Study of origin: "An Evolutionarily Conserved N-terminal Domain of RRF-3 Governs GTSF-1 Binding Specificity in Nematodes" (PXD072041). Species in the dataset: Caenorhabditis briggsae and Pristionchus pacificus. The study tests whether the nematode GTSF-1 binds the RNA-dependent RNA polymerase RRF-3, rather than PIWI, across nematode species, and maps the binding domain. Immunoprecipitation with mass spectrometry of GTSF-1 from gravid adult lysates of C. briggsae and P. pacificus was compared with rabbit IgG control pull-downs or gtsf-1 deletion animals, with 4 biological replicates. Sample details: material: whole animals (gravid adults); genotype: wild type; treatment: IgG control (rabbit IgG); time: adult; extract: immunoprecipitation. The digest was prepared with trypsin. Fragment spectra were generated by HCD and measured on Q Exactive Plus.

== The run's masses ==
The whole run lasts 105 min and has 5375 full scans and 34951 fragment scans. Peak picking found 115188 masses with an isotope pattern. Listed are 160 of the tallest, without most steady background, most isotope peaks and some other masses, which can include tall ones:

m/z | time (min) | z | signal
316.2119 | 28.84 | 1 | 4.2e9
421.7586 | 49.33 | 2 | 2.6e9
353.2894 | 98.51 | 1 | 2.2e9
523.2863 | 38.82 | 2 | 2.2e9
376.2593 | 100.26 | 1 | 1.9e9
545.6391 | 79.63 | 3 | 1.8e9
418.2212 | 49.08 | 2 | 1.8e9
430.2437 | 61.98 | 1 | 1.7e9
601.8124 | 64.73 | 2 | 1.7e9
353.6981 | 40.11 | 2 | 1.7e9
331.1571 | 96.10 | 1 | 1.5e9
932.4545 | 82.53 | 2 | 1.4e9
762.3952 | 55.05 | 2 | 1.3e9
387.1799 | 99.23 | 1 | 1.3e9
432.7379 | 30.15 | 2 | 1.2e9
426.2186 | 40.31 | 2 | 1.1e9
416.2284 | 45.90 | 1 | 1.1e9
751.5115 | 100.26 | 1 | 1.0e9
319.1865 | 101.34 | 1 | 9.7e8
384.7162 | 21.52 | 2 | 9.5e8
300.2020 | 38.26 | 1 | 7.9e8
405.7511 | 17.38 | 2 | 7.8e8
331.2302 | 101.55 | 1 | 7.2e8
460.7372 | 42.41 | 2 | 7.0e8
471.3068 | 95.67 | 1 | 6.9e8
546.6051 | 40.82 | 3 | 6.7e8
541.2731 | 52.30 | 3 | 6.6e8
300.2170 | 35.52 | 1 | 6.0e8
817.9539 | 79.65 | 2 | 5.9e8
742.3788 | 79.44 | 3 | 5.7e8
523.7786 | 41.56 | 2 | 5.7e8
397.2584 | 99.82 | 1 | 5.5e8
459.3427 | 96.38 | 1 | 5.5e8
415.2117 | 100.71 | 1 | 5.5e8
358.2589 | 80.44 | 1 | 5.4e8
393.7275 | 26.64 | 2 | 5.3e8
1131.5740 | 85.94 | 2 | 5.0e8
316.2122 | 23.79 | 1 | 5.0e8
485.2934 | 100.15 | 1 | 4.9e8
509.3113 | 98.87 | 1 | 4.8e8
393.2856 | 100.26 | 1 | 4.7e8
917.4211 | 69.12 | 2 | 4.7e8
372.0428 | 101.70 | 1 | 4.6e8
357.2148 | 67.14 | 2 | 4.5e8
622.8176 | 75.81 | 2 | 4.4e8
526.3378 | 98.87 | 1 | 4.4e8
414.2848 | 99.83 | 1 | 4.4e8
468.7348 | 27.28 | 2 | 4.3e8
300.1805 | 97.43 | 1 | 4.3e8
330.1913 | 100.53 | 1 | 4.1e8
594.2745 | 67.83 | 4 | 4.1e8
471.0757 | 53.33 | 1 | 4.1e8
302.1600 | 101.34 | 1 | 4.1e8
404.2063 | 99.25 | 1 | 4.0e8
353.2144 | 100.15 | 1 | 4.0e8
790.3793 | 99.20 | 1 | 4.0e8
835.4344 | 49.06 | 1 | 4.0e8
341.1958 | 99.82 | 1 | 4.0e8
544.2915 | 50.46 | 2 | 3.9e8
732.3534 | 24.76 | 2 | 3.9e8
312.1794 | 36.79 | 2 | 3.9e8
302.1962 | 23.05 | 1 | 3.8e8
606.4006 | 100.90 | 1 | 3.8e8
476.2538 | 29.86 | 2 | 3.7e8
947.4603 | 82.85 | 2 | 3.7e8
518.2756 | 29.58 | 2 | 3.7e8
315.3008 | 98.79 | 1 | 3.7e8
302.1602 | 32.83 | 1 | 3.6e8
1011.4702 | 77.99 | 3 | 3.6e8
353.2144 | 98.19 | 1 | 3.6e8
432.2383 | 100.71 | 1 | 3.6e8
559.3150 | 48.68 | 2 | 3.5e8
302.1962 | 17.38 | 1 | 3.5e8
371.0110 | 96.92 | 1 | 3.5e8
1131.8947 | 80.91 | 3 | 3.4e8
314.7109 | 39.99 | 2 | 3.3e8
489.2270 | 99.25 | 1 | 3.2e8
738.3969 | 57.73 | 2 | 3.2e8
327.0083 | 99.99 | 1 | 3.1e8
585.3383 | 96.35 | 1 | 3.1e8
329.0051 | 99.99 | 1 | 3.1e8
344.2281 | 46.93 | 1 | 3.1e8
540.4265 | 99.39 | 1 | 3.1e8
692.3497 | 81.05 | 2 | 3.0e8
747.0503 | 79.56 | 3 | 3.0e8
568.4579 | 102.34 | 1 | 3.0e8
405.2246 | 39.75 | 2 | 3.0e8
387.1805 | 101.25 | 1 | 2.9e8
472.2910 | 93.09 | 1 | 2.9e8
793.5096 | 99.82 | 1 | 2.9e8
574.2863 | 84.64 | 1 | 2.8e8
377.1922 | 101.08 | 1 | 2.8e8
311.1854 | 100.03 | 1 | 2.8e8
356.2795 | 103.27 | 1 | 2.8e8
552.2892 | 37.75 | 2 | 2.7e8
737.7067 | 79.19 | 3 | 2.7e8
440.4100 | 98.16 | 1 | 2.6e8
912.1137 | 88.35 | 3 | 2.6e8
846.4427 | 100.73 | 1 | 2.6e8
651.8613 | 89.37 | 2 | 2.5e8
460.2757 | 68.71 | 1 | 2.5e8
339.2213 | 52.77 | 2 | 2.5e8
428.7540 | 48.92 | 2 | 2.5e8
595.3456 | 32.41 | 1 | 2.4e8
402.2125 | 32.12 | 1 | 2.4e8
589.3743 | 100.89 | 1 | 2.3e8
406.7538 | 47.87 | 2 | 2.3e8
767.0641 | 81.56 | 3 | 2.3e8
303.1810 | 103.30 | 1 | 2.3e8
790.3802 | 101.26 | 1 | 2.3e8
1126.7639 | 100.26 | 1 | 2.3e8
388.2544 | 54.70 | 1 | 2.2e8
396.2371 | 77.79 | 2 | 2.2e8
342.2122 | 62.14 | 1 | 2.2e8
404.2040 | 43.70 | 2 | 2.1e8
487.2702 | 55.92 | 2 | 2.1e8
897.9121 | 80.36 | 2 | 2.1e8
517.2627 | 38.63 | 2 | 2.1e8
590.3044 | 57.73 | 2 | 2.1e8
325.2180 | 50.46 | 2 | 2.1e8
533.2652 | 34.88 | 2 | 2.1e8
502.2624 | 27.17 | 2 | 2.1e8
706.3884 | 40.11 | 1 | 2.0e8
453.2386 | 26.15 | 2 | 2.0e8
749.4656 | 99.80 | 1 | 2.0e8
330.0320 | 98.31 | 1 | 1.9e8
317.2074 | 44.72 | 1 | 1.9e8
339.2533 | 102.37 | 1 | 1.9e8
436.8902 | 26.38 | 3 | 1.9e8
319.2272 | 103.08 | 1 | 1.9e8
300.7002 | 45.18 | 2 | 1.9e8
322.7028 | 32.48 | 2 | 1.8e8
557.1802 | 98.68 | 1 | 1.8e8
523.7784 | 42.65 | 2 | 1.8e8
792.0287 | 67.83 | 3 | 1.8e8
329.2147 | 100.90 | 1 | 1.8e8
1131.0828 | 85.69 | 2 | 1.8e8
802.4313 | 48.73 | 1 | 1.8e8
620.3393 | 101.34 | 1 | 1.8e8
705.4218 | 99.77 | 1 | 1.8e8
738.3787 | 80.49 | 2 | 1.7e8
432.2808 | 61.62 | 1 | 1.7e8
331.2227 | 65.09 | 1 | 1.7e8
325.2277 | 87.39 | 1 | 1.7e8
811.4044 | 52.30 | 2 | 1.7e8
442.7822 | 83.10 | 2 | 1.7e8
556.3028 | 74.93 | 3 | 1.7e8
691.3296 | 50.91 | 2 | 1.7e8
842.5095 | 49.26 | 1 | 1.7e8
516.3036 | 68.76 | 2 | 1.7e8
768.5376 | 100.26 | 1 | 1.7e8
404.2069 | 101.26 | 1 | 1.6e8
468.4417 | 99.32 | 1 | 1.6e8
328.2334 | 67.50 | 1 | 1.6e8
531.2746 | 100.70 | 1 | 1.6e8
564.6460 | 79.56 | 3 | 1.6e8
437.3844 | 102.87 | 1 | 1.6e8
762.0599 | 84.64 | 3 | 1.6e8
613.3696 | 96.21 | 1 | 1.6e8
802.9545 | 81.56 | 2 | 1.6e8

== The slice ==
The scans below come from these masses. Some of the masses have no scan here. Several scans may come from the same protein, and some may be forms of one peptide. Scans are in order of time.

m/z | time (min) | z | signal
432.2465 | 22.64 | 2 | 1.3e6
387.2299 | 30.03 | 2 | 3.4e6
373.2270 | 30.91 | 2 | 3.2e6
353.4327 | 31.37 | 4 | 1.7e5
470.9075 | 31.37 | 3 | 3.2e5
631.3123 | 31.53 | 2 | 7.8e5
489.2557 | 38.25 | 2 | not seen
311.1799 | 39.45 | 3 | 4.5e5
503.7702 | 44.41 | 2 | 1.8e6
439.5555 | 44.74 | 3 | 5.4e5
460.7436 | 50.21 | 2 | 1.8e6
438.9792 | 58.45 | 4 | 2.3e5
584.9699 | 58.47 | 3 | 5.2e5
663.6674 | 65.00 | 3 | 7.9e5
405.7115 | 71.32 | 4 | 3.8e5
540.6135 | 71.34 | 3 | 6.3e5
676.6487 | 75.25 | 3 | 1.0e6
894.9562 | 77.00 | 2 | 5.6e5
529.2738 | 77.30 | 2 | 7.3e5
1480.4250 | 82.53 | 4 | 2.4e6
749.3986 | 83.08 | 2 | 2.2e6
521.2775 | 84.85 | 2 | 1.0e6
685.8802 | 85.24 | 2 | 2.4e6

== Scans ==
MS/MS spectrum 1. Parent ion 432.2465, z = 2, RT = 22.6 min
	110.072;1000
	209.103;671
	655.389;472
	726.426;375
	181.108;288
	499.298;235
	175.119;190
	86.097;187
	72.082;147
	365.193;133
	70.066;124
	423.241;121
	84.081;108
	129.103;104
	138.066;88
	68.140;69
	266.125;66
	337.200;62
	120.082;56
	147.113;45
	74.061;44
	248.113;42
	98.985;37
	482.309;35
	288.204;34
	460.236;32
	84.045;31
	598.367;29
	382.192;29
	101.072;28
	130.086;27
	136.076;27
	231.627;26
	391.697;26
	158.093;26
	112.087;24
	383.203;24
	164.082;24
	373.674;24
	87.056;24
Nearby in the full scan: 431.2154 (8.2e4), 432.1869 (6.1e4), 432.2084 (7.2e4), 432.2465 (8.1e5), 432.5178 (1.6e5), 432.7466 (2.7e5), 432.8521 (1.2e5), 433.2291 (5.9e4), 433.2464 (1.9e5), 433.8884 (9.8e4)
Candidates:
  HAGVPLNR (secure)
Protein: Timm-23 (WBGene00099207, A0A2A6C9U0, Pristionchus pacificus)
Assignments:
	110.072;1000 = imm H
	209.103;671 = b2
	655.389;472 = y6
	726.426;375 = y7
	181.108;288 = a2
	499.298;235 = y4
	175.119;190 = y1
	86.097;187 = imm L/I
	72.082;147 = imm V
	365.193;133 = b4
	70.066;124 = imm P
	423.241;121 = prec-H2O 2+
	84.081;108 = n/a
	129.103;104 = n/a
	138.066;88 = n/a
	68.140;69 = n/a
	266.125;66 = b3
	337.200;62 = a4
	120.082;56 = n/a
	147.113;45 = n/a
	74.061;44 = n/a
	248.113;42 = b3-H2O
	98.985;37 = n/a
	482.309;35 = n/a
	288.204;34 = n/a
	460.236;32 = n/a
	84.045;31 = n/a
	598.367;29 = y5
	382.192;29 = n/a
	101.072;28 = n/a
	130.086;27 = n/a
	136.076;27 = n/a
	231.627;26 = b5 2+
	391.697;26 = n/a
	158.093;26 = y1-NH3
	112.087;24 = imm R-NH3
	383.203;24 = n/a
	164.082;24 = n/a
	373.674;24 = n/a
	87.056;24 = imm N

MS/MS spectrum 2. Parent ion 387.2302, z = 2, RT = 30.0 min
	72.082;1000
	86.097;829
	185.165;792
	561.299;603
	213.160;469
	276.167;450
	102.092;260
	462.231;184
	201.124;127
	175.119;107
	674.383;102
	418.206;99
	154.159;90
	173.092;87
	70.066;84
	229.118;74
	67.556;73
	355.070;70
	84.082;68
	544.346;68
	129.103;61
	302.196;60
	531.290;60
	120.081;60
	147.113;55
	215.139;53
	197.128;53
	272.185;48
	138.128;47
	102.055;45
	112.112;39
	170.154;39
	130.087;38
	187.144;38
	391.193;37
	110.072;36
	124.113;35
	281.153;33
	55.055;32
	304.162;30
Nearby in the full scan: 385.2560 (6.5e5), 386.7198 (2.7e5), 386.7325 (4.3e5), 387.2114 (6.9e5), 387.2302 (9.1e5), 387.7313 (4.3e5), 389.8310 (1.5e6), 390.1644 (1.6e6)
Candidates:
  VLVADTR (secure)
Protein: Obg-like ATPase 1 (WBGene00096020, A0A454XM44, Pristionchus pacificus)
Assignments:
	72.082;1000 = imm V
	86.097;829 = imm L/I
	185.165;792 = a2
	561.299;603 = y5
	213.160;469 = b2
	276.167;450 = y2
	102.092;260 = n/a
	462.231;184 = y4
	201.124;127 = n/a
	175.119;107 = y1
	674.383;102 = y6
	418.206;99 = n/a
	154.159;90 = n/a
	173.092;87 = n/a
	70.066;84 = n/a
	229.118;74 = n/a
	67.556;73 = n/a
	355.070;70 = n/a
	84.082;68 = n/a
	544.346;68 = n/a
	129.103;61 = n/a
	302.196;60 = n/a
	531.290;60 = n/a
	120.081;60 = n/a
	147.113;55 = n/a
	215.139;53 = n/a
	197.128;53 = n/a
	272.185;48 = n/a
	138.128;47 = n/a
	102.055;45 = n/a
	112.112;39 = n/a
	170.154;39 = n/a
	130.087;38 = n/a
	187.144;38 = n/a
	391.193;37 = y3
	110.072;36 = n/a
	124.113;35 = n/a
	281.153;33 = y5 2+
	55.055;32 = n/a
	304.162;30 = n/a

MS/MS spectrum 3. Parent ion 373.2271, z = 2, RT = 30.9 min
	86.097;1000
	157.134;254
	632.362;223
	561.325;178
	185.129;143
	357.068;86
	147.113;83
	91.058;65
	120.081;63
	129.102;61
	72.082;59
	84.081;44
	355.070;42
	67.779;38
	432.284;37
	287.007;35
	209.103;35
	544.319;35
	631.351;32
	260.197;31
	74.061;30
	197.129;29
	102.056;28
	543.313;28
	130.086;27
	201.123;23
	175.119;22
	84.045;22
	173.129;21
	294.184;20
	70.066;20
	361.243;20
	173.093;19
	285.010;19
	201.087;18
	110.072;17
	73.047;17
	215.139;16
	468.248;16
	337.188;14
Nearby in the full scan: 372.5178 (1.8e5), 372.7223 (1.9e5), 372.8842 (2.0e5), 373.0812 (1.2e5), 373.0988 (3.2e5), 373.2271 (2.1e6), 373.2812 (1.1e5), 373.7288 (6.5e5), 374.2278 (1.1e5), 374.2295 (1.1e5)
Candidates:
  IAETALK (uncertain)
  LAEATLK (outside chance)
  LAEATIK (outside chance)
Assignments under the best match:
	86.097;1000 = imm L/I
	157.134;254 = a2
	632.362;223 = y6
	561.325;178 = y5
	185.129;143 = b2
	357.068;86 = n/a
	147.113;83 = y1
	91.058;65 = n/a
	120.081;63 = n/a
	129.102;61 = y1-H2O
	72.082;59 = n/a
	84.081;44 = imm K-NH3
	355.070;42 = n/a
	67.779;38 = n/a
	432.284;37 = y4
	287.007;35 = n/a
	209.103;35 = n/a
	544.319;35 = n/a
	631.351;32 = n/a
	260.197;31 = y2
	74.061;30 = imm T
	197.129;29 = n/a
	102.056;28 = imm E
	543.313;28 = y5-H2O
	130.086;27 = y1-NH3
	201.123;23 = n/a
	175.119;22 = n/a
	84.045;22 = imm E-H2O
	173.129;21 = n/a
	294.184;20 = n/a
	70.066;20 = n/a
	361.243;20 = n/a
	173.093;19 = TA internal
	285.010;19 = n/a
	201.087;18 = AE internal
	110.072;17 = n/a
	73.047;17 = n/a
	215.139;16 = n/a
	468.248;16 = b5-H2O
	337.188;14 = n/a

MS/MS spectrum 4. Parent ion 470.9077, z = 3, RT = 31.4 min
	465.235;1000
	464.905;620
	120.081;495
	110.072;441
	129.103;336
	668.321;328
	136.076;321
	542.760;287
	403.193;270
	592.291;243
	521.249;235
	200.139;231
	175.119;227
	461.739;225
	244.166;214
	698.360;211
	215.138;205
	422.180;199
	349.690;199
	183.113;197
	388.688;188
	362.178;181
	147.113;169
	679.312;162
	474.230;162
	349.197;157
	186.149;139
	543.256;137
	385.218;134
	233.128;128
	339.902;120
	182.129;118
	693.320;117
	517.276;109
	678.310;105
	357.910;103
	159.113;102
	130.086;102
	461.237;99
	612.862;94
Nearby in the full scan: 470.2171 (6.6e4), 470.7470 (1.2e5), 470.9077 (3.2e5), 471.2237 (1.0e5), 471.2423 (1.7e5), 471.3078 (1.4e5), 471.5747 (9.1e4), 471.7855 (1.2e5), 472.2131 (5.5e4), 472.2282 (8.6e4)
Candidates:
  QVVHAAHFVC(+57.02)SR (secure)
Protein: Amino acid transporter (WBGene00278412, A0A2A6CQJ7, Pristionchus pacificus)
Assignments:
	465.235;1000 = prec-NH3 3+
	464.905;620 = prec-H2O 3+
	120.081;495 = imm F
	110.072;441 = imm H
	129.103;336 = n/a
	668.321;328 = y5
	136.076;321 = n/a
	542.760;287 = y9 2+
	403.193;270 = y6 2+
	592.291;243 = y10 2+
	521.249;235 = y4
	200.139;231 = a2
	175.119;227 = y1
	461.739;225 = n/a
	244.166;214 = n/a
	698.360;211 = n/a
	215.138;205 = n/a
	422.180;199 = y3
	349.690;199 = n/a
	183.113;197 = n/a
	388.688;188 = n/a
	362.178;181 = y9 3+
	147.113;169 = n/a
	679.312;162 = n/a
	474.230;162 = y8 2+
	349.197;157 = n/a
	186.149;139 = n/a
	543.256;137 = n/a
	385.218;134 = n/a
	233.128;128 = n/a
	339.902;120 = n/a
	182.129;118 = n/a
	693.320;117 = n/a
	517.276;109 = n/a
	678.310;105 = n/a
	357.910;103 = n/a
	159.113;102 = n/a
	130.086;102 = n/a
	461.237;99 = n/a
	612.862;94 = n/a

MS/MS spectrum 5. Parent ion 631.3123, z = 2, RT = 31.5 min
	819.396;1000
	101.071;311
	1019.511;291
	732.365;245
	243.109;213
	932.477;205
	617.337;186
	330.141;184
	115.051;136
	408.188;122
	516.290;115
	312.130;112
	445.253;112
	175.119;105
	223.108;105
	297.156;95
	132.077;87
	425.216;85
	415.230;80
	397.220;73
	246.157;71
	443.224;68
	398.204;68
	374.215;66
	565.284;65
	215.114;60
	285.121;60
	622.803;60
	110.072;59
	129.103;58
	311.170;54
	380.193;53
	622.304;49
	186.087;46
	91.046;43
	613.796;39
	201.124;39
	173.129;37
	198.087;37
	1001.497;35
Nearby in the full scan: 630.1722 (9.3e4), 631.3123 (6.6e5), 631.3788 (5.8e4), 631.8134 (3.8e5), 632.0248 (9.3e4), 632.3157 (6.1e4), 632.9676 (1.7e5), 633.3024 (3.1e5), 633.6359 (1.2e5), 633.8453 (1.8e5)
Candidates:
  GGQSLSDTAAQAR (secure)
Protein: Uncharacterized protein (WBGene00104803, A0A8R1UCN9, Pristionchus pacificus)
Assignments:
	819.396;1000 = y8
	101.071;311 = imm Q
	1019.511;291 = y10
	732.365;245 = y7
	243.109;213 = b3
	932.477;205 = y9
	617.337;186 = y6
	330.141;184 = b4
	115.051;136 = b2
	408.188;122 = n/a
	516.290;115 = y5
	312.130;112 = b4-H2O
	445.253;112 = y4
	175.119;105 = y1
	223.108;105 = n/a
	297.156;95 = n/a
	132.077;87 = n/a
	425.216;85 = b5-H2O
	415.230;80 = a5
	397.220;73 = n/a
	246.157;71 = y2
	443.224;68 = b5
	398.204;68 = n/a
	374.215;66 = y3
	565.284;65 = y11-H2O 2+
	215.114;60 = a3
	285.121;60 = n/a
	622.803;60 = prec-NH3 2+
	110.072;59 = n/a
	129.103;58 = n/a
	311.170;54 = n/a
	380.193;53 = n/a
	622.304;49 = prec-H2O 2+
	186.087;46 = GQ internal
	91.046;43 = n/a
	613.796;39 = n/a
	201.124;39 = SL internal
	173.129;37 = SL-CO internal
	198.087;37 = n/a
	1001.497;35 = y10-H2O

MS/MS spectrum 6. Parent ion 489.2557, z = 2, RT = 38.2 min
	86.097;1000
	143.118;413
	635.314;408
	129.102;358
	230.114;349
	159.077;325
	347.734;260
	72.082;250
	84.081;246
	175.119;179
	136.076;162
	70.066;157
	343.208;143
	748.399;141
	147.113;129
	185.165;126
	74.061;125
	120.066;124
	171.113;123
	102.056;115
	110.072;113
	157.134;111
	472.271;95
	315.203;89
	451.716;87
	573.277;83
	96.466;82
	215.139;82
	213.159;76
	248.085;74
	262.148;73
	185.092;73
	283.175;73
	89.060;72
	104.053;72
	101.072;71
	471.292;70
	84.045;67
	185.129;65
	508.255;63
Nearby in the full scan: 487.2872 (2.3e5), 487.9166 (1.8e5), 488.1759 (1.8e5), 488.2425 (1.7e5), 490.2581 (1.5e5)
Candidates:
  TGAIYEPAR (probable)
Protein: Uncharacterized protein (WBGene00113545, A0A2A6BHD0, Pristionchus pacificus)
Assignments:
	86.097;1000 = imm L/I
	143.118;413 = n/a
	635.314;408 = n/a
	129.102;358 = n/a
	230.114;349 = b3
	159.077;325 = b2
	347.734;260 = n/a
	72.082;250 = n/a
	84.081;246 = n/a
	175.119;179 = y1
	136.076;162 = imm Y
	70.066;157 = imm P
	343.208;143 = y3
	748.399;141 = y6
	147.113;129 = n/a
	185.165;126 = n/a
	74.061;125 = a1
	120.066;124 = n/a
	171.113;123 = n/a
	102.056;115 = imm E
	110.072;113 = n/a
	157.134;111 = AI-CO internal
	472.271;95 = n/a
	315.203;89 = n/a
	451.716;87 = n/a
	573.277;83 = n/a
	96.466;82 = n/a
	215.139;82 = n/a
	213.159;76 = n/a
	248.085;74 = n/a
	262.148;73 = n/a
	185.092;73 = n/a
	283.175;73 = n/a
	89.060;72 = n/a
	104.053;72 = n/a
	101.072;71 = n/a
	471.292;70 = n/a
	84.045;67 = imm E-H2O
	185.129;65 = AI internal
	508.255;63 = n/a

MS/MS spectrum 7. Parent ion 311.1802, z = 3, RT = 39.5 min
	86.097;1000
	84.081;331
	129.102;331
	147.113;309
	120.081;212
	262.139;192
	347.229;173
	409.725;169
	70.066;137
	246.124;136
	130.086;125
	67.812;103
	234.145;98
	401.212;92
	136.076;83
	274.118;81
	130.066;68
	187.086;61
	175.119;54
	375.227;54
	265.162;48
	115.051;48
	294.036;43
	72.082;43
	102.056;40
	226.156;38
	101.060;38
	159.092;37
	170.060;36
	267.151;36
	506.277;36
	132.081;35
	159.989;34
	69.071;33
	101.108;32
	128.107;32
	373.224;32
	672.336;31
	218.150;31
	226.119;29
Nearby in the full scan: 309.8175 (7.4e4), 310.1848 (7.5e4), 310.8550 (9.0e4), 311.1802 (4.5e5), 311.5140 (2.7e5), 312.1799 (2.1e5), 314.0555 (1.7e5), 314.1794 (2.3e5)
Candidates:
  IKEWIDK (favoured)
  LKEWIDK (outside chance)
Protein: Obg-like ATPase 1 (WBGene00096020, A0A454XM44, Pristionchus pacificus), if the peptide is right
Assignments under the best match:
	86.097;1000 = imm L/I
	84.081;331 = imm K-NH3
	129.102;331 = y1-H2O
	147.113;309 = y1
	120.081;212 = n/a
	262.139;192 = y2
	347.229;173 = n/a
	409.725;169 = y6 2+
	70.066;137 = n/a
	246.124;136 = n/a
	130.086;125 = y1-NH3
	67.812;103 = n/a
	234.145;98 = n/a
	401.212;92 = y6-NH3 2+
	136.076;83 = n/a
	274.118;81 = n/a
	130.066;68 = n/a
	187.086;61 = n/a
	175.119;54 = n/a
	375.227;54 = y3
	265.162;48 = n/a
	115.051;48 = n/a
	294.036;43 = n/a
	72.082;43 = n/a
	102.056;40 = imm E
	226.156;38 = n/a
	101.060;38 = n/a
	159.092;37 = imm W
	170.060;36 = n/a
	267.151;36 = n/a
	506.277;36 = n/a
	132.081;35 = n/a
	159.989;34 = n/a
	69.071;33 = n/a
	101.108;32 = imm K
	128.107;32 = n/a
	373.224;32 = n/a
	672.336;31 = y5-H2O
	218.150;31 = n/a
	226.119;29 = n/a

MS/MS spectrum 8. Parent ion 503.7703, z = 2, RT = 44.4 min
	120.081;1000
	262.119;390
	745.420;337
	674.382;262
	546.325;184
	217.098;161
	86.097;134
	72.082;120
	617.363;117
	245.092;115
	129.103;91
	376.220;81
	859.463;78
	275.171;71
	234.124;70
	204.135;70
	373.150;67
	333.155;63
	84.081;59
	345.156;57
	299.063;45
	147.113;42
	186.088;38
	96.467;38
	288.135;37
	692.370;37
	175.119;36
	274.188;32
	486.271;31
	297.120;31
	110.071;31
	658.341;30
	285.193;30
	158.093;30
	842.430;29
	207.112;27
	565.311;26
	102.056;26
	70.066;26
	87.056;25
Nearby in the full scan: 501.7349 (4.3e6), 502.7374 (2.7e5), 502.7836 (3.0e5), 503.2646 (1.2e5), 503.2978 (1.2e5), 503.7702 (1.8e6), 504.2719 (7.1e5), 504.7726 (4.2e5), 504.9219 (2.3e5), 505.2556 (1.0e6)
Candidates:
  FNAGAGLTAGK (secure)
Protein: Obg-like ATPase 1 (WBGene00096020, A0A454XM44, Pristionchus pacificus)
Assignments:
	120.081;1000 = imm F
	262.119;390 = b2
	745.420;337 = y9
	674.382;262 = y8
	546.325;184 = y6
	217.098;161 = n/a
	86.097;134 = imm L/I
	72.082;120 = n/a
	617.363;117 = y7
	245.092;115 = b2-NH3
	129.103;91 = y1-H2O
	376.220;81 = y4
	859.463;78 = y10
	275.171;71 = y3
	234.124;70 = a2
	204.135;70 = y2
	373.150;67 = b4-NH3
	333.155;63 = b3
	84.081;59 = imm K-NH3
	345.156;57 = n/a
	299.063;45 = n/a
	147.113;42 = y1
	186.088;38 = NA internal
	96.467;38 = n/a
	288.135;37 = n/a
	692.370;37 = n/a
	175.119;36 = n/a
	274.188;32 = n/a
	486.271;31 = n/a
	297.120;31 = n/a
	110.071;31 = n/a
	658.341;30 = n/a
	285.193;30 = n/a
	158.093;30 = NA-CO internal
	842.430;29 = n/a
	207.112;27 = n/a
	565.311;26 = n/a
	102.056;26 = n/a
	70.066;26 = n/a
	87.056;25 = imm N

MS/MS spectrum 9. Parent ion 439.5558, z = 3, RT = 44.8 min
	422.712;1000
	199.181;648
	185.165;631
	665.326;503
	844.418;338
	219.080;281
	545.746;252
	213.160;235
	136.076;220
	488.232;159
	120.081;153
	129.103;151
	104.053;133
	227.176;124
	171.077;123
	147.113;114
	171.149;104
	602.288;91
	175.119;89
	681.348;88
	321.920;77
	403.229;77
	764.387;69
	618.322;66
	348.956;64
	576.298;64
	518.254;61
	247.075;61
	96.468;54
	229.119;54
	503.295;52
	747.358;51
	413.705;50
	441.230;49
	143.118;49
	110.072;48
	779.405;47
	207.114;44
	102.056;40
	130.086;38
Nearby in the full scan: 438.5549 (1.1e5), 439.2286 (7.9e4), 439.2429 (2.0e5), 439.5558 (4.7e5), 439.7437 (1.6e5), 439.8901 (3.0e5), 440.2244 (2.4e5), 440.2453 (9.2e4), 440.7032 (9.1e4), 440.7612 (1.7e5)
Candidates:
  LIDMPEDERAK (probable)
  LLDMPEDERAK (outside chance)
Protein: Obg-like ATPase 1 (WBGene00096020, A0A454XM44, Pristionchus pacificus)
Assignments under the best match:
	422.712;1000 = y7 2+
	199.181;648 = a2
	185.165;631 = n/a
	665.326;503 = n/a
	844.418;338 = y7
	219.080;281 = DM-CO internal
	545.746;252 = y9 2+
	213.160;235 = n/a
	136.076;220 = n/a
	488.232;159 = y8 2+
	120.081;153 = n/a
	129.103;151 = y1-H2O
	104.053;133 = imm M
	227.176;124 = b2
	171.077;123 = n/a
	147.113;114 = y1
	171.149;104 = n/a
	602.288;91 = y10 2+
	175.119;89 = n/a
	681.348;88 = n/a
	321.920;77 = n/a
	403.229;77 = n/a
	764.387;69 = n/a
	618.322;66 = y5
	348.956;64 = n/a
	576.298;64 = n/a
	518.254;61 = n/a
	247.075;61 = DM internal
	96.468;54 = n/a
	229.119;54 = ID internal
	503.295;52 = y4
	747.358;51 = y6
	413.705;50 = y7-H2O 2+
	441.230;49 = n/a
	143.118;49 = n/a
	110.072;48 = n/a
	779.405;47 = n/a
	207.114;44 = n/a
	102.056;40 = imm E
	130.086;38 = y1-NH3

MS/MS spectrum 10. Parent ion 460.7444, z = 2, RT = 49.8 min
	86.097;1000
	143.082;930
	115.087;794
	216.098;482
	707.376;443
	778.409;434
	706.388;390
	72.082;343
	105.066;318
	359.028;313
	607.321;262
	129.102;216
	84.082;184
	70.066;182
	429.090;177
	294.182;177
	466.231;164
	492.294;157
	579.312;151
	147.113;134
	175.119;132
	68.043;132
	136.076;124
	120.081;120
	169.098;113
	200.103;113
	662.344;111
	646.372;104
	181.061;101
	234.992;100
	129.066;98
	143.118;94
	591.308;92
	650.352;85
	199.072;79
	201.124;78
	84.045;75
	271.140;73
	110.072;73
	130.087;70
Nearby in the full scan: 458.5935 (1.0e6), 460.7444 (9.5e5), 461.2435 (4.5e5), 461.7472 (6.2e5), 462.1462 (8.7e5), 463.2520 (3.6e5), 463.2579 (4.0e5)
Candidates:
  AAAGALGDFK (secure)
Protein: Hydrolase (WBGene00111532, A0A2A6BC89, Pristionchus pacificus)
Assignments:
	86.097;1000 = imm L/I
	143.082;930 = b2
	115.087;794 = a2
	216.098;482 = n/a
	707.376;443 = y7
	778.409;434 = y8
	706.388;390 = n/a
	72.082;343 = n/a
	105.066;318 = n/a
	359.028;313 = n/a
	607.321;262 = n/a
	129.102;216 = y1-H2O
	84.082;184 = imm K-NH3
	70.066;182 = n/a
	429.090;177 = n/a
	294.182;177 = y2
	466.231;164 = y4
	492.294;157 = n/a
	579.312;151 = y5
	147.113;134 = y1
	175.119;132 = n/a
	68.043;132 = n/a
	136.076;124 = n/a
	120.081;120 = imm F
	169.098;113 = n/a
	200.103;113 = AAG internal
	662.344;111 = n/a
	646.372;104 = n/a
	181.061;101 = n/a
	234.992;100 = n/a
	129.066;98 = AG internal
	143.118;94 = n/a
	591.308;92 = n/a
	650.352;85 = y6
	199.072;79 = n/a
	201.124;78 = n/a
	84.045;75 = n/a
	271.140;73 = b4
	110.072;73 = n/a
	130.087;70 = y1-NH3

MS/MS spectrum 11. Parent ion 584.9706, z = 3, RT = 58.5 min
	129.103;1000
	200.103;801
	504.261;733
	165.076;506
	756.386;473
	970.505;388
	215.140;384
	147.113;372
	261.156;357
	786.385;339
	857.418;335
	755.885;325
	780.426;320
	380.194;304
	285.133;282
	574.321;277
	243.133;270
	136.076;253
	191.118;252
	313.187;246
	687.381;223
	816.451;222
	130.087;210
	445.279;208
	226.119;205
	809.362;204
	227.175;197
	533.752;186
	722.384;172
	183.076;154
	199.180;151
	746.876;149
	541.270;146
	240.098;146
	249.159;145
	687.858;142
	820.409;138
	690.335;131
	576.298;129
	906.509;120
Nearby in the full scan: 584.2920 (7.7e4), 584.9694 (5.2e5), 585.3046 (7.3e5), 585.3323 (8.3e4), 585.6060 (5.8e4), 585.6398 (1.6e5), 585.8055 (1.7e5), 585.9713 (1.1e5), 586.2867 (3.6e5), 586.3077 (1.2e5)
Candidates:
  LEHWNEKEIEALNK (secure)
Protein: Obg-like ATPase 1 (WBGene00096020, A0A454XM44, Pristionchus pacificus)
Assignments:
	129.103;1000 = y1-H2O
	200.103;801 = n/a
	504.261;733 = y12 3+
	165.076;506 = n/a
	756.386;473 = y12 2+ iso1
	970.505;388 = n/a
	215.140;384 = a2
	147.113;372 = y1
	261.156;357 = y2
	786.385;339 = n/a
	857.418;335 = n/a
	755.885;325 = y12 2+
	780.426;320 = n/a
	380.194;304 = b3
	285.133;282 = n/a
	574.321;277 = y5
	243.133;270 = b2
	136.076;253 = n/a
	191.118;252 = n/a
	313.187;246 = n/a
	687.381;223 = n/a
	816.451;222 = y7
	130.087;210 = y1-NH3
	445.279;208 = y4
	226.119;205 = n/a
	809.362;204 = b6
	227.175;197 = n/a
	533.752;186 = b8 2+
	722.384;172 = n/a
	183.076;154 = n/a
	199.180;151 = n/a
	746.876;149 = b12 2+
	541.270;146 = n/a
	240.098;146 = n/a
	249.159;145 = n/a
	687.858;142 = n/a
	820.409;138 = y13 2+
	690.335;131 = b11 2+
	576.298;129 = n/a
	906.509;120 = n/a

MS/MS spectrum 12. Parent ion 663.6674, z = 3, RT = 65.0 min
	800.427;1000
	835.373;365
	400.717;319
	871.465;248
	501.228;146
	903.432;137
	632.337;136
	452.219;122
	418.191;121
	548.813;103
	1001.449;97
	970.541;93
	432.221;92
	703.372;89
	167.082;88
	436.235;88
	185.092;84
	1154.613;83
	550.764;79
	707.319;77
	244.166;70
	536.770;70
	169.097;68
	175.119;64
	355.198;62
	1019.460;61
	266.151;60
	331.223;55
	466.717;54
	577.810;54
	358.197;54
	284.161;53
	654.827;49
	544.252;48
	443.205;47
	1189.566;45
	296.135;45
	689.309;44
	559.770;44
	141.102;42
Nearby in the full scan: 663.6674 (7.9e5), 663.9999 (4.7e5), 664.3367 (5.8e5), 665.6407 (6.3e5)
Candidates:
  ASHFTYQPSVAPASLGAER (secure)
Protein: 2-oxoisovalerate dehydrogenase subunit beta, mitochondrial (WBGene00115605, A0A2A6BM37, Pristionchus pacificus)
Assignments:
	800.427;1000 = y8
	835.373;365 = b7
	400.717;319 = y8 2+
	871.465;248 = y9
	501.228;146 = b9-H2O 2+
	903.432;137 = n/a
	632.337;136 = y6
	452.219;122 = n/a
	418.191;121 = b7 2+
	548.813;103 = n/a
	1001.449;97 = b9-H2O
	970.541;93 = y10
	432.221;92 = y4
	703.372;89 = y7
	167.082;88 = PS-H2O internal
	436.235;88 = y9 2+
	185.092;84 = PS internal
	1154.613;83 = y12
	550.764;79 = b10-H2O 2+
	707.319;77 = b6
	244.166;70 = n/a
	536.770;70 = n/a
	169.097;68 = AP internal
	175.119;64 = y1
	355.198;62 = PSVA internal
	1019.460;61 = b9
	266.151;60 = PSV-H2O internal
	331.223;55 = n/a
	466.717;54 = b8 2+
	577.810;54 = y12 2+
	358.197;54 = n/a
	284.161;53 = PSV internal
	654.827;49 = n/a
	544.252;48 = b5
	443.205;47 = b4
	1189.566;45 = b11
	296.135;45 = b3
	689.309;44 = b6-H2O
	559.770;44 = b10 2+
	141.102;42 = AP-CO internal

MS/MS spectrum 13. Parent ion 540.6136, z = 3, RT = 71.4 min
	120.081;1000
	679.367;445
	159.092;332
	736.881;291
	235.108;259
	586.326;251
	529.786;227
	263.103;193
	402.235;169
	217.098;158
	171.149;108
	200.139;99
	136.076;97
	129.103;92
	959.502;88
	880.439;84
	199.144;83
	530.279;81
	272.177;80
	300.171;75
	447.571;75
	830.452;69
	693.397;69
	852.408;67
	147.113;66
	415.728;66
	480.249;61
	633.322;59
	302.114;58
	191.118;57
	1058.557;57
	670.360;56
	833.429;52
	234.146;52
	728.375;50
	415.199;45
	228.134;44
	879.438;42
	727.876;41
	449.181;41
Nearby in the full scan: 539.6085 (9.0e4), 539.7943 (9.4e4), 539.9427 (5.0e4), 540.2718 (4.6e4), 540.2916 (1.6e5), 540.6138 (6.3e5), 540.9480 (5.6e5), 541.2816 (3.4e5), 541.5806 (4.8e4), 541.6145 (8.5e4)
Candidates:
  FDWLVEHYKPASK (secure)
Protein: Obg-like ATPase 1 (WBGene00096020, A0A454XM44, Pristionchus pacificus)
Assignments:
	120.081;1000 = imm F
	679.367;445 = y11 2+
	159.092;332 = imm W
	736.881;291 = y12 2+
	235.108;259 = a2
	586.326;251 = y10 2+
	529.786;227 = y9 2+
	263.103;193 = b2
	402.235;169 = y4
	217.098;158 = n/a
	171.149;108 = n/a
	200.139;99 = n/a
	136.076;97 = imm Y
	129.103;92 = y1-H2O
	959.502;88 = y8
	880.439;84 = n/a
	199.144;83 = n/a
	530.279;81 = n/a
	272.177;80 = WL-CO internal
	300.171;75 = WL internal
	447.571;75 = n/a
	830.452;69 = y7
	693.397;69 = y6
	852.408;67 = n/a
	147.113;66 = y1
	415.728;66 = y7 2+
	480.249;61 = y8 2+
	633.322;59 = n/a
	302.114;58 = DW internal
	191.118;57 = n/a
	1058.557;57 = y9
	670.360;56 = y11-H2O 2+
	833.429;52 = n/a
	234.146;52 = y2
	728.375;50 = y12-NH3 2+
	415.199;45 = DWL internal
	228.134;44 = n/a
	879.438;42 = n/a
	727.876;41 = y12-H2O 2+
	449.181;41 = b3

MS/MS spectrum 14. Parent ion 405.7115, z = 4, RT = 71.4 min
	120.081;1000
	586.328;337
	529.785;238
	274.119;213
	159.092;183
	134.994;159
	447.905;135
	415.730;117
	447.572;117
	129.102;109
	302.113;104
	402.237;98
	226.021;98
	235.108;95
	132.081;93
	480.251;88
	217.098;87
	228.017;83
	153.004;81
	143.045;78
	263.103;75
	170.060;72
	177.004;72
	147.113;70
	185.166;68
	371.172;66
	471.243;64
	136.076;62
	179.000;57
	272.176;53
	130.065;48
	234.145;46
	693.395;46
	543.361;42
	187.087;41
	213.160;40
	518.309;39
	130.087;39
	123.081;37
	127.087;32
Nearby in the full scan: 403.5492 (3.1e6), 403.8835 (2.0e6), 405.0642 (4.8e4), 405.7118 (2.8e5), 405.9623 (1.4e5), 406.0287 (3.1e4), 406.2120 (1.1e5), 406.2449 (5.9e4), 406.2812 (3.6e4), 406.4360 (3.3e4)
Same neutral mass as scan 13, in a different charge state and at about the same time. Recurring here: scan 13's y1, y2, y4, y6, y7 2+, y8 2+, y9 2+ and y10 2+.
Candidates:
  FDWLVEHYKPASK (secure)
Protein: Obg-like ATPase 1 (WBGene00096020, A0A454XM44, Pristionchus pacificus)
Assignments:
	120.081;1000 = imm F
	586.328;337 = y10 2+
	529.785;238 = y9 2+
	274.119;213 = DW-CO internal
	159.092;183 = imm W
	134.994;159 = n/a
	447.905;135 = n/a
	415.730;117 = y7 2+
	447.572;117 = n/a
	129.102;109 = y1-H2O
	302.113;104 = DW internal
	402.237;98 = y4
	226.021;98 = n/a
	235.108;95 = a2
	132.081;93 = n/a
	480.251;88 = y8 2+
	217.098;87 = n/a
	228.017;83 = n/a
	153.004;81 = n/a
	143.045;78 = n/a
	263.103;75 = b2
	170.060;72 = n/a
	177.004;72 = n/a
	147.113;70 = y1
	185.166;68 = LV-CO internal
	371.172;66 = n/a
	471.243;64 = y8-H2O 2+
	136.076;62 = imm Y
	179.000;57 = n/a
	272.176;53 = n/a
	130.065;48 = n/a
	234.145;46 = y2
	693.395;46 = y6
	543.361;42 = n/a
	187.087;41 = n/a
	213.160;40 = LV internal
	518.309;39 = n/a
	130.087;39 = y1-NH3
	123.081;37 = n/a
	127.087;32 = n/a

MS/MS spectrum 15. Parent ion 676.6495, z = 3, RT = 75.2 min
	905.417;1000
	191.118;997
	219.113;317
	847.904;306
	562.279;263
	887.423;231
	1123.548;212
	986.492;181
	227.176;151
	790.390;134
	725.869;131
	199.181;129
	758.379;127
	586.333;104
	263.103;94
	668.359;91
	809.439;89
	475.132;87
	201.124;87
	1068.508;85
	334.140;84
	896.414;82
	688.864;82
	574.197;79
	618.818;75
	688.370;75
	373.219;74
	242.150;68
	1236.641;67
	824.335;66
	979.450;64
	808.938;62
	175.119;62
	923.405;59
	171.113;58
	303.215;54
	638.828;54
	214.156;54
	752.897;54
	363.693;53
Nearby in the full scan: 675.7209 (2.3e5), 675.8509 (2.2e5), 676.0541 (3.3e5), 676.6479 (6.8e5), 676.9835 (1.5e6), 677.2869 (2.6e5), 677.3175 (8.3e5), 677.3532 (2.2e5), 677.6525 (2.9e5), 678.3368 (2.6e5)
Candidates:
  AFDDEDVIHVEGDVNPTR (secure)
Protein: Obg-like ATPase 1 (WBGene00096020, A0A454XM44, Pristionchus pacificus)
Assignments:
	905.417;1000 = y16 2+
	191.118;997 = a2
	219.113;317 = b2
	847.904;306 = y15 2+
	562.279;263 = y10 2+
	887.423;231 = y8
	1123.548;212 = y10
	986.492;181 = y9
	227.176;151 = n/a
	790.390;134 = y14 2+
	725.869;131 = y13 2+
	199.181;129 = n/a
	758.379;127 = y7
	586.333;104 = y5
	263.103;94 = FD internal
	668.359;91 = y12 2+
	809.439;89 = n/a
	475.132;87 = DDED internal
	201.124;87 = n/a
	1068.508;85 = n/a
	334.140;84 = b3
	896.414;82 = y16-H2O 2+
	688.864;82 = n/a
	574.197;79 = n/a
	618.818;75 = y11 2+
	688.370;75 = n/a
	373.219;74 = y3
	242.150;68 = n/a
	1236.641;67 = y11
	824.335;66 = n/a
	979.450;64 = n/a
	808.938;62 = n/a
	175.119;62 = y1
	923.405;59 = n/a
	171.113;58 = n/a
	303.215;54 = n/a
	638.828;54 = n/a
	214.156;54 = n/a
	752.897;54 = n/a
	363.693;53 = n/a

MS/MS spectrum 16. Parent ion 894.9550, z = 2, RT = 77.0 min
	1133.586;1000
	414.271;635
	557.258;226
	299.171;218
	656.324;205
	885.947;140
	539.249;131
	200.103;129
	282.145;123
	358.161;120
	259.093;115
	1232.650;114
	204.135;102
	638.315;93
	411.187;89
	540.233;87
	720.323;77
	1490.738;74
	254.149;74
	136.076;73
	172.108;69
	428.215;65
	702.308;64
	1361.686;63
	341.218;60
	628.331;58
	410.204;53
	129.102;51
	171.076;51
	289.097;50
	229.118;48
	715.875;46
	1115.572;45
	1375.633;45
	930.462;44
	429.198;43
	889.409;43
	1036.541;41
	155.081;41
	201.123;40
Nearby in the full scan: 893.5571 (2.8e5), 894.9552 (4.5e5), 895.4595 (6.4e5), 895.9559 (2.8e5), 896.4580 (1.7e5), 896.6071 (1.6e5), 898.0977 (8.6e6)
Candidates:
  QAVEEVPSGDYSIPIGK (secure)
Protein: 2-oxoisovalerate dehydrogenase subunit beta, mitochondrial (WBGene00115605, A0A2A6BM37, Pristionchus pacificus)
Assignments:
	1133.586;1000 = y11
	414.271;635 = y4
	557.258;226 = b5
	299.171;218 = b3
	656.324;205 = b6
	885.947;140 = prec-H2O 2+
	539.249;131 = b5-H2O
	200.103;129 = b2
	282.145;123 = b3-NH3
	358.161;120 = VEE internal
	259.093;115 = EE internal
	1232.650;114 = y12
	204.135;102 = y2
	638.315;93 = b6-H2O
	411.187;89 = b4-NH3
	540.233;87 = b5-NH3
	720.323;77 = n/a
	1490.738;74 = y14
	254.149;74 = n/a
	136.076;73 = imm Y
	172.108;69 = a2
	428.215;65 = b4
	702.308;64 = n/a
	1361.686;63 = y13
	341.218;60 = n/a
	628.331;58 = a6
	410.204;53 = b4-H2O
	129.102;51 = y1-H2O
	171.076;51 = n/a
	289.097;50 = n/a
	229.118;48 = VE internal
	715.875;46 = n/a
	1115.572;45 = y11-H2O
	1375.633;45 = b13
	930.462;44 = n/a
	429.198;43 = AVEE internal
	889.409;43 = n/a
	1036.541;41 = y10
	155.081;41 = n/a
	201.123;40 = SI internal

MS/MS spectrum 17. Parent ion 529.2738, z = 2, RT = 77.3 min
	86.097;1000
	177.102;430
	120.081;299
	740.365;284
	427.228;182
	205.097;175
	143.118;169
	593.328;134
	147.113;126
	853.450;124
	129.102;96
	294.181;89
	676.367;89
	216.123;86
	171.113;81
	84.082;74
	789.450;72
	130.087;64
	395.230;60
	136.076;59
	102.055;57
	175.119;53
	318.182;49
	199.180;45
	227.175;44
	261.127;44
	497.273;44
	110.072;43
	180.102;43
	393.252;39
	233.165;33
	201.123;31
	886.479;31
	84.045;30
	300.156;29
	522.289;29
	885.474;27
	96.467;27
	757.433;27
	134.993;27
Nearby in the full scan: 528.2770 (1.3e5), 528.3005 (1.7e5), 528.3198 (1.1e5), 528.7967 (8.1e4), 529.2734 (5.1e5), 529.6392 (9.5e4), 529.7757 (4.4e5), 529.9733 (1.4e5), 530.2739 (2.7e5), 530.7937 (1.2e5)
Candidates:
  GFIM(+15.99)AEVFK (secure)
Protein: Obg-like ATPase 1 (WBGene00096020, A0A454XM44, Pristionchus pacificus)
Assignments:
	86.097;1000 = imm L/I
	177.102;430 = a2
	120.081;299 = imm F
	740.365;284 = y6
	427.228;182 = y7 2+
	205.097;175 = b2
	143.118;169 = n/a
	593.328;134 = y5
	147.113;126 = y1
	853.450;124 = y7
	129.102;96 = y1-H2O
	294.181;89 = y2
	676.367;89 = y6-CH4SO
	216.123;86 = n/a
	171.113;81 = n/a
	84.082;74 = imm K-NH3
	789.450;72 = y7-CH4SO
	130.087;64 = y1-NH3
	395.230;60 = y7-CH4SO 2+
	136.076;59 = n/a
	102.055;57 = imm E
	175.119;53 = n/a
	318.182;49 = b3
	199.180;45 = n/a
	227.175;44 = n/a
	261.127;44 = IM(+15.99) internal
	497.273;44 = prec-CH4SO 2+
	110.072;43 = n/a
	180.102;43 = n/a
	393.252;39 = y3
	233.165;33 = n/a
	201.123;31 = n/a
	886.479;31 = n/a
	84.045;30 = imm E-H2O
	300.156;29 = AEV internal
	522.289;29 = y4
	885.474;27 = n/a
	96.467;27 = n/a
	757.433;27 = n/a
	134.993;27 = n/a

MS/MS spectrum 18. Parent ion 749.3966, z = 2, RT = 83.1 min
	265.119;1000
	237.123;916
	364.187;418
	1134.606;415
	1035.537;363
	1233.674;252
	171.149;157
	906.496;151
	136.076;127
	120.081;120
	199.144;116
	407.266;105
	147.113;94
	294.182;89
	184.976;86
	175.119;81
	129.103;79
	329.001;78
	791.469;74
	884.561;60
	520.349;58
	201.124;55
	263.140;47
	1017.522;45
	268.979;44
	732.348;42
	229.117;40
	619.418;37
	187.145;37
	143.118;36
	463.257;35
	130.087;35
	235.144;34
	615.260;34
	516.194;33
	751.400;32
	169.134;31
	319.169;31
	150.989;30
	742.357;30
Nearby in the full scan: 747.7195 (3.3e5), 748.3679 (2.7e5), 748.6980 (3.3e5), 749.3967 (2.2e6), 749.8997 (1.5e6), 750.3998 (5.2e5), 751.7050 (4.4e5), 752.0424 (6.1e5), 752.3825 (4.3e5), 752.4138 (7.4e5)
Candidates:
  TYVVEDGDVILFK (secure)
Protein: Obg-like ATPase 1 (WBGene00096020, A0A454XM44, Pristionchus pacificus)
Assignments:
	265.119;1000 = b2
	237.123;916 = a2
	364.187;418 = b3
	1134.606;415 = y10
	1035.537;363 = y9
	1233.674;252 = y11
	171.149;157 = VV-CO internal
	906.496;151 = y8
	136.076;127 = imm Y
	120.081;120 = imm F
	199.144;116 = VV internal
	407.266;105 = y3
	147.113;94 = y1
	294.182;89 = y2
	184.976;86 = n/a
	175.119;81 = n/a
	129.103;79 = y1-H2O
	329.001;78 = n/a
	791.469;74 = y7
	884.561;60 = n/a
	520.349;58 = y4
	201.124;55 = VE-CO internal
	263.140;47 = YV internal
	1017.522;45 = y9-H2O
	268.979;44 = n/a
	732.348;42 = n/a
	229.117;40 = VE internal
	619.418;37 = y5
	187.145;37 = n/a
	143.118;36 = n/a
	463.257;35 = b4
	130.087;35 = y1-NH3
	235.144;34 = YV-CO internal
	615.260;34 = n/a
	516.194;33 = n/a
	751.400;32 = n/a
	169.134;31 = n/a
	319.169;31 = n/a
	150.989;30 = n/a
	742.357;30 = n/a

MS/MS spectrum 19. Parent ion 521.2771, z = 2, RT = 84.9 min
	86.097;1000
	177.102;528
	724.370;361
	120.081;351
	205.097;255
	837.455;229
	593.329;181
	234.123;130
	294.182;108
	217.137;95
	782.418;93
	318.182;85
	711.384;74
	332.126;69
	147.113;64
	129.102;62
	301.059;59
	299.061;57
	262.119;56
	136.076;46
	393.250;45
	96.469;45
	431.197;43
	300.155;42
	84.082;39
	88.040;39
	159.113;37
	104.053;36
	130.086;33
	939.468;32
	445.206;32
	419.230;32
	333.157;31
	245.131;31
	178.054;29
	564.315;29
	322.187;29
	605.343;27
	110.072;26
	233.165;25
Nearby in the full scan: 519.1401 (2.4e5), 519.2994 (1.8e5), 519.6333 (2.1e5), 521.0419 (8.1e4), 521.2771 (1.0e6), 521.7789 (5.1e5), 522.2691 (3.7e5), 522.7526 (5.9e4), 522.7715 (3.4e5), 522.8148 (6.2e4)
Compared with scan 17, the neutral mass is about 15.99 Da lighter. Shared peaks include that scan's b2, b3, y1, y2, y3 and y5. Moved by the same mass, divided by the ion's charge: that scan's y6 to 724.370, y7 to 837.455, y7 2+ to 419.230.
Candidates:
  GFIMAEVFK (secure)
Protein: Obg-like ATPase 1 (WBGene00096020, A0A454XM44, Pristionchus pacificus)
Assignments:
	86.097;1000 = imm L/I
	177.102;528 = a2
	724.370;361 = y6
	120.081;351 = imm F
	205.097;255 = b2
	837.455;229 = y7
	593.329;181 = y5
	234.123;130 = n/a
	294.182;108 = y2
	217.137;95 = IM-CO internal
	782.418;93 = n/a
	318.182;85 = b3
	711.384;74 = n/a
	332.126;69 = MAE internal
	147.113;64 = y1
	129.102;62 = y1-H2O
	301.059;59 = n/a
	299.061;57 = n/a
	262.119;56 = n/a
	136.076;46 = n/a
	393.250;45 = y3
	96.469;45 = n/a
	431.197;43 = MAEV internal
	300.155;42 = AEV internal
	84.082;39 = imm K-NH3
	88.040;39 = n/a
	159.113;37 = n/a
	104.053;36 = imm M
	130.086;33 = y1-NH3
	939.468;32 = n/a
	445.206;32 = n/a
	419.230;32 = y7 2+
	333.157;31 = n/a
	245.131;31 = IM internal
	178.054;29 = n/a
	564.315;29 = n/a
	322.187;29 = n/a
	605.343;27 = n/a
	110.072;26 = n/a
	233.165;25 = n/a

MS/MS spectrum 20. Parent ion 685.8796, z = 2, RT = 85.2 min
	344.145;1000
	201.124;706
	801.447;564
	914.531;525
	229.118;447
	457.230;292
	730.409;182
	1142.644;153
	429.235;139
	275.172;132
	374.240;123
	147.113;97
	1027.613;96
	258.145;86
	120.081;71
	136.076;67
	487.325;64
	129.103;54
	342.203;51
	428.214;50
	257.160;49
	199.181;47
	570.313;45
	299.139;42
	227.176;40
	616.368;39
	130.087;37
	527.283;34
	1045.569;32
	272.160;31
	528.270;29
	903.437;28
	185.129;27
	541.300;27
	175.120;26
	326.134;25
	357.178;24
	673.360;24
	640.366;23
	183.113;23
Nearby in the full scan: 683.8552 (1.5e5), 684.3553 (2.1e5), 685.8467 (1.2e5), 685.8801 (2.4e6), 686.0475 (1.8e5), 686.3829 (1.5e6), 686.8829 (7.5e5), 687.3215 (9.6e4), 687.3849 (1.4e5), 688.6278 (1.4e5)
Candidates:
  DLDIIANELVQK (secure)
Protein: Obg-like ATPase 1 (WBGene00096020, A0A454XM44, Pristionchus pacificus)
Assignments:
	344.145;1000 = b3
	201.124;706 = a2
	801.447;564 = y7
	914.531;525 = y8
	229.118;447 = b2
	457.230;292 = b4
	730.409;182 = y6
	1142.644;153 = y10
	429.235;139 = a4
	275.172;132 = y2
	374.240;123 = y3
	147.113;97 = y1
	1027.613;96 = y9
	258.145;86 = y2-NH3
	120.081;71 = n/a
	136.076;67 = n/a
	487.325;64 = y4
	129.103;54 = y1-H2O
	342.203;51 = LDI internal
	428.214;50 = IANE internal
	257.160;49 = y2-H2O
	199.181;47 = II-CO internal
	570.313;45 = b5
	299.139;42 = n/a
	227.176;40 = II internal
	616.368;39 = y5
	130.087;37 = y1-NH3
	527.283;34 = n/a
	1045.569;32 = n/a
	272.160;31 = n/a
	528.270;29 = n/a
	903.437;28 = n/a
	185.129;27 = IA internal
	541.300;27 = n/a
	175.120;26 = n/a
	326.134;25 = b3-H2O
	357.178;24 = NEL internal
	673.360;24 = n/a
	640.366;23 = n/a
	183.113;23 = n/a

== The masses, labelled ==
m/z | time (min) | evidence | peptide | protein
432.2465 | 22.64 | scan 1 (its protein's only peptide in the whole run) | HAGVPLNR | Timm-23 (A0A2A6C9U0) (rests on one peptide)
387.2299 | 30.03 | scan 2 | VLVADTR | Obg-like ATPase 1 (A0A454XM44)
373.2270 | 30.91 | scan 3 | IAETALK (only a guess) | -
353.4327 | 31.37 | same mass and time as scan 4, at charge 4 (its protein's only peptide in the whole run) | QVVHAAHFVC(+57.02)SR | Amino acid transporter (A0A2A6CQJ7) (rests on one peptide)
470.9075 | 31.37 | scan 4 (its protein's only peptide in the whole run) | QVVHAAHFVC(+57.02)SR | Amino acid transporter (A0A2A6CQJ7) (rests on one peptide)
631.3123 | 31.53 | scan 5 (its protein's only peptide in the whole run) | GGQSLSDTAAQAR | Uncharacterized protein (A0A8R1UCN9) (rests on one peptide)
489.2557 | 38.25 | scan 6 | TGAIYEPAR | Uncharacterized protein (A0A2A6BHD0)
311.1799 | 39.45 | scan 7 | IKEWIDK (uncertain) | Obg-like ATPase 1 (A0A454XM44), if the peptide is right
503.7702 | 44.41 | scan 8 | FNAGAGLTAGK | Obg-like ATPase 1 (A0A454XM44)
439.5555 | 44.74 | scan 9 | LIDMPEDERAK | Obg-like ATPase 1 (A0A454XM44)
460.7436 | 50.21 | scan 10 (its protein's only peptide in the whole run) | AAAGALGDFK | Hydrolase (A0A2A6BC89) (rests on one peptide)
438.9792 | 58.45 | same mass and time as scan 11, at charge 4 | LEHWNEKEIEALNK | Obg-like ATPase 1 (A0A454XM44)
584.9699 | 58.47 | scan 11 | LEHWNEKEIEALNK | Obg-like ATPase 1 (A0A454XM44)
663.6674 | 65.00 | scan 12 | ASHFTYQPSVAPASLGAER | 2-oxoisovalerate dehydrogenase subunit beta, mitochondrial (A0A2A6BM37)
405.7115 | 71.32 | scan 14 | FDWLVEHYKPASK | Obg-like ATPase 1 (A0A454XM44)
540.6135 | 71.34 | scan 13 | FDWLVEHYKPASK | Obg-like ATPase 1 (A0A454XM44)
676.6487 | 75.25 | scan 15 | AFDDEDVIHVEGDVNPTR | Obg-like ATPase 1 (A0A454XM44)
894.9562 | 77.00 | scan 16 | QAVEEVPSGDYSIPIGK | 2-oxoisovalerate dehydrogenase subunit beta, mitochondrial (A0A2A6BM37)
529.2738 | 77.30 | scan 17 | GFIM(+15.99)AEVFK | Obg-like ATPase 1 (A0A454XM44)
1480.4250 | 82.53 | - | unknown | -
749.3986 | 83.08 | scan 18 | TYVVEDGDVILFK | Obg-like ATPase 1 (A0A454XM44)
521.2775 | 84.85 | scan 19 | GFIMAEVFK | Obg-like ATPase 1 (A0A454XM44)
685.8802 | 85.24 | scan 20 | DLDIIANELVQK | Obg-like ATPase 1 (A0A454XM44)

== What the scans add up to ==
- Scans 2, 8, 9, 11, 13, 14, 15, 17, 18, 19 and 20: 9 peptides of Obg-like ATPase 1 (WBGene00096020, A0A454XM44, Pristionchus pacificus). These scans cover residues 63-82, 125-154, 201-214, 269-279, 339-347 and 372-395 of its 397 residues. Scan 7 may belong here too.
- Scans 12 and 16: 2 peptides of 2-oxoisovalerate dehydrogenase subunit beta, mitochondrial (WBGene00115605, A0A2A6BM37, Pristionchus pacificus). These scans cover residues 20-38 and 216-232 of its 362 residues.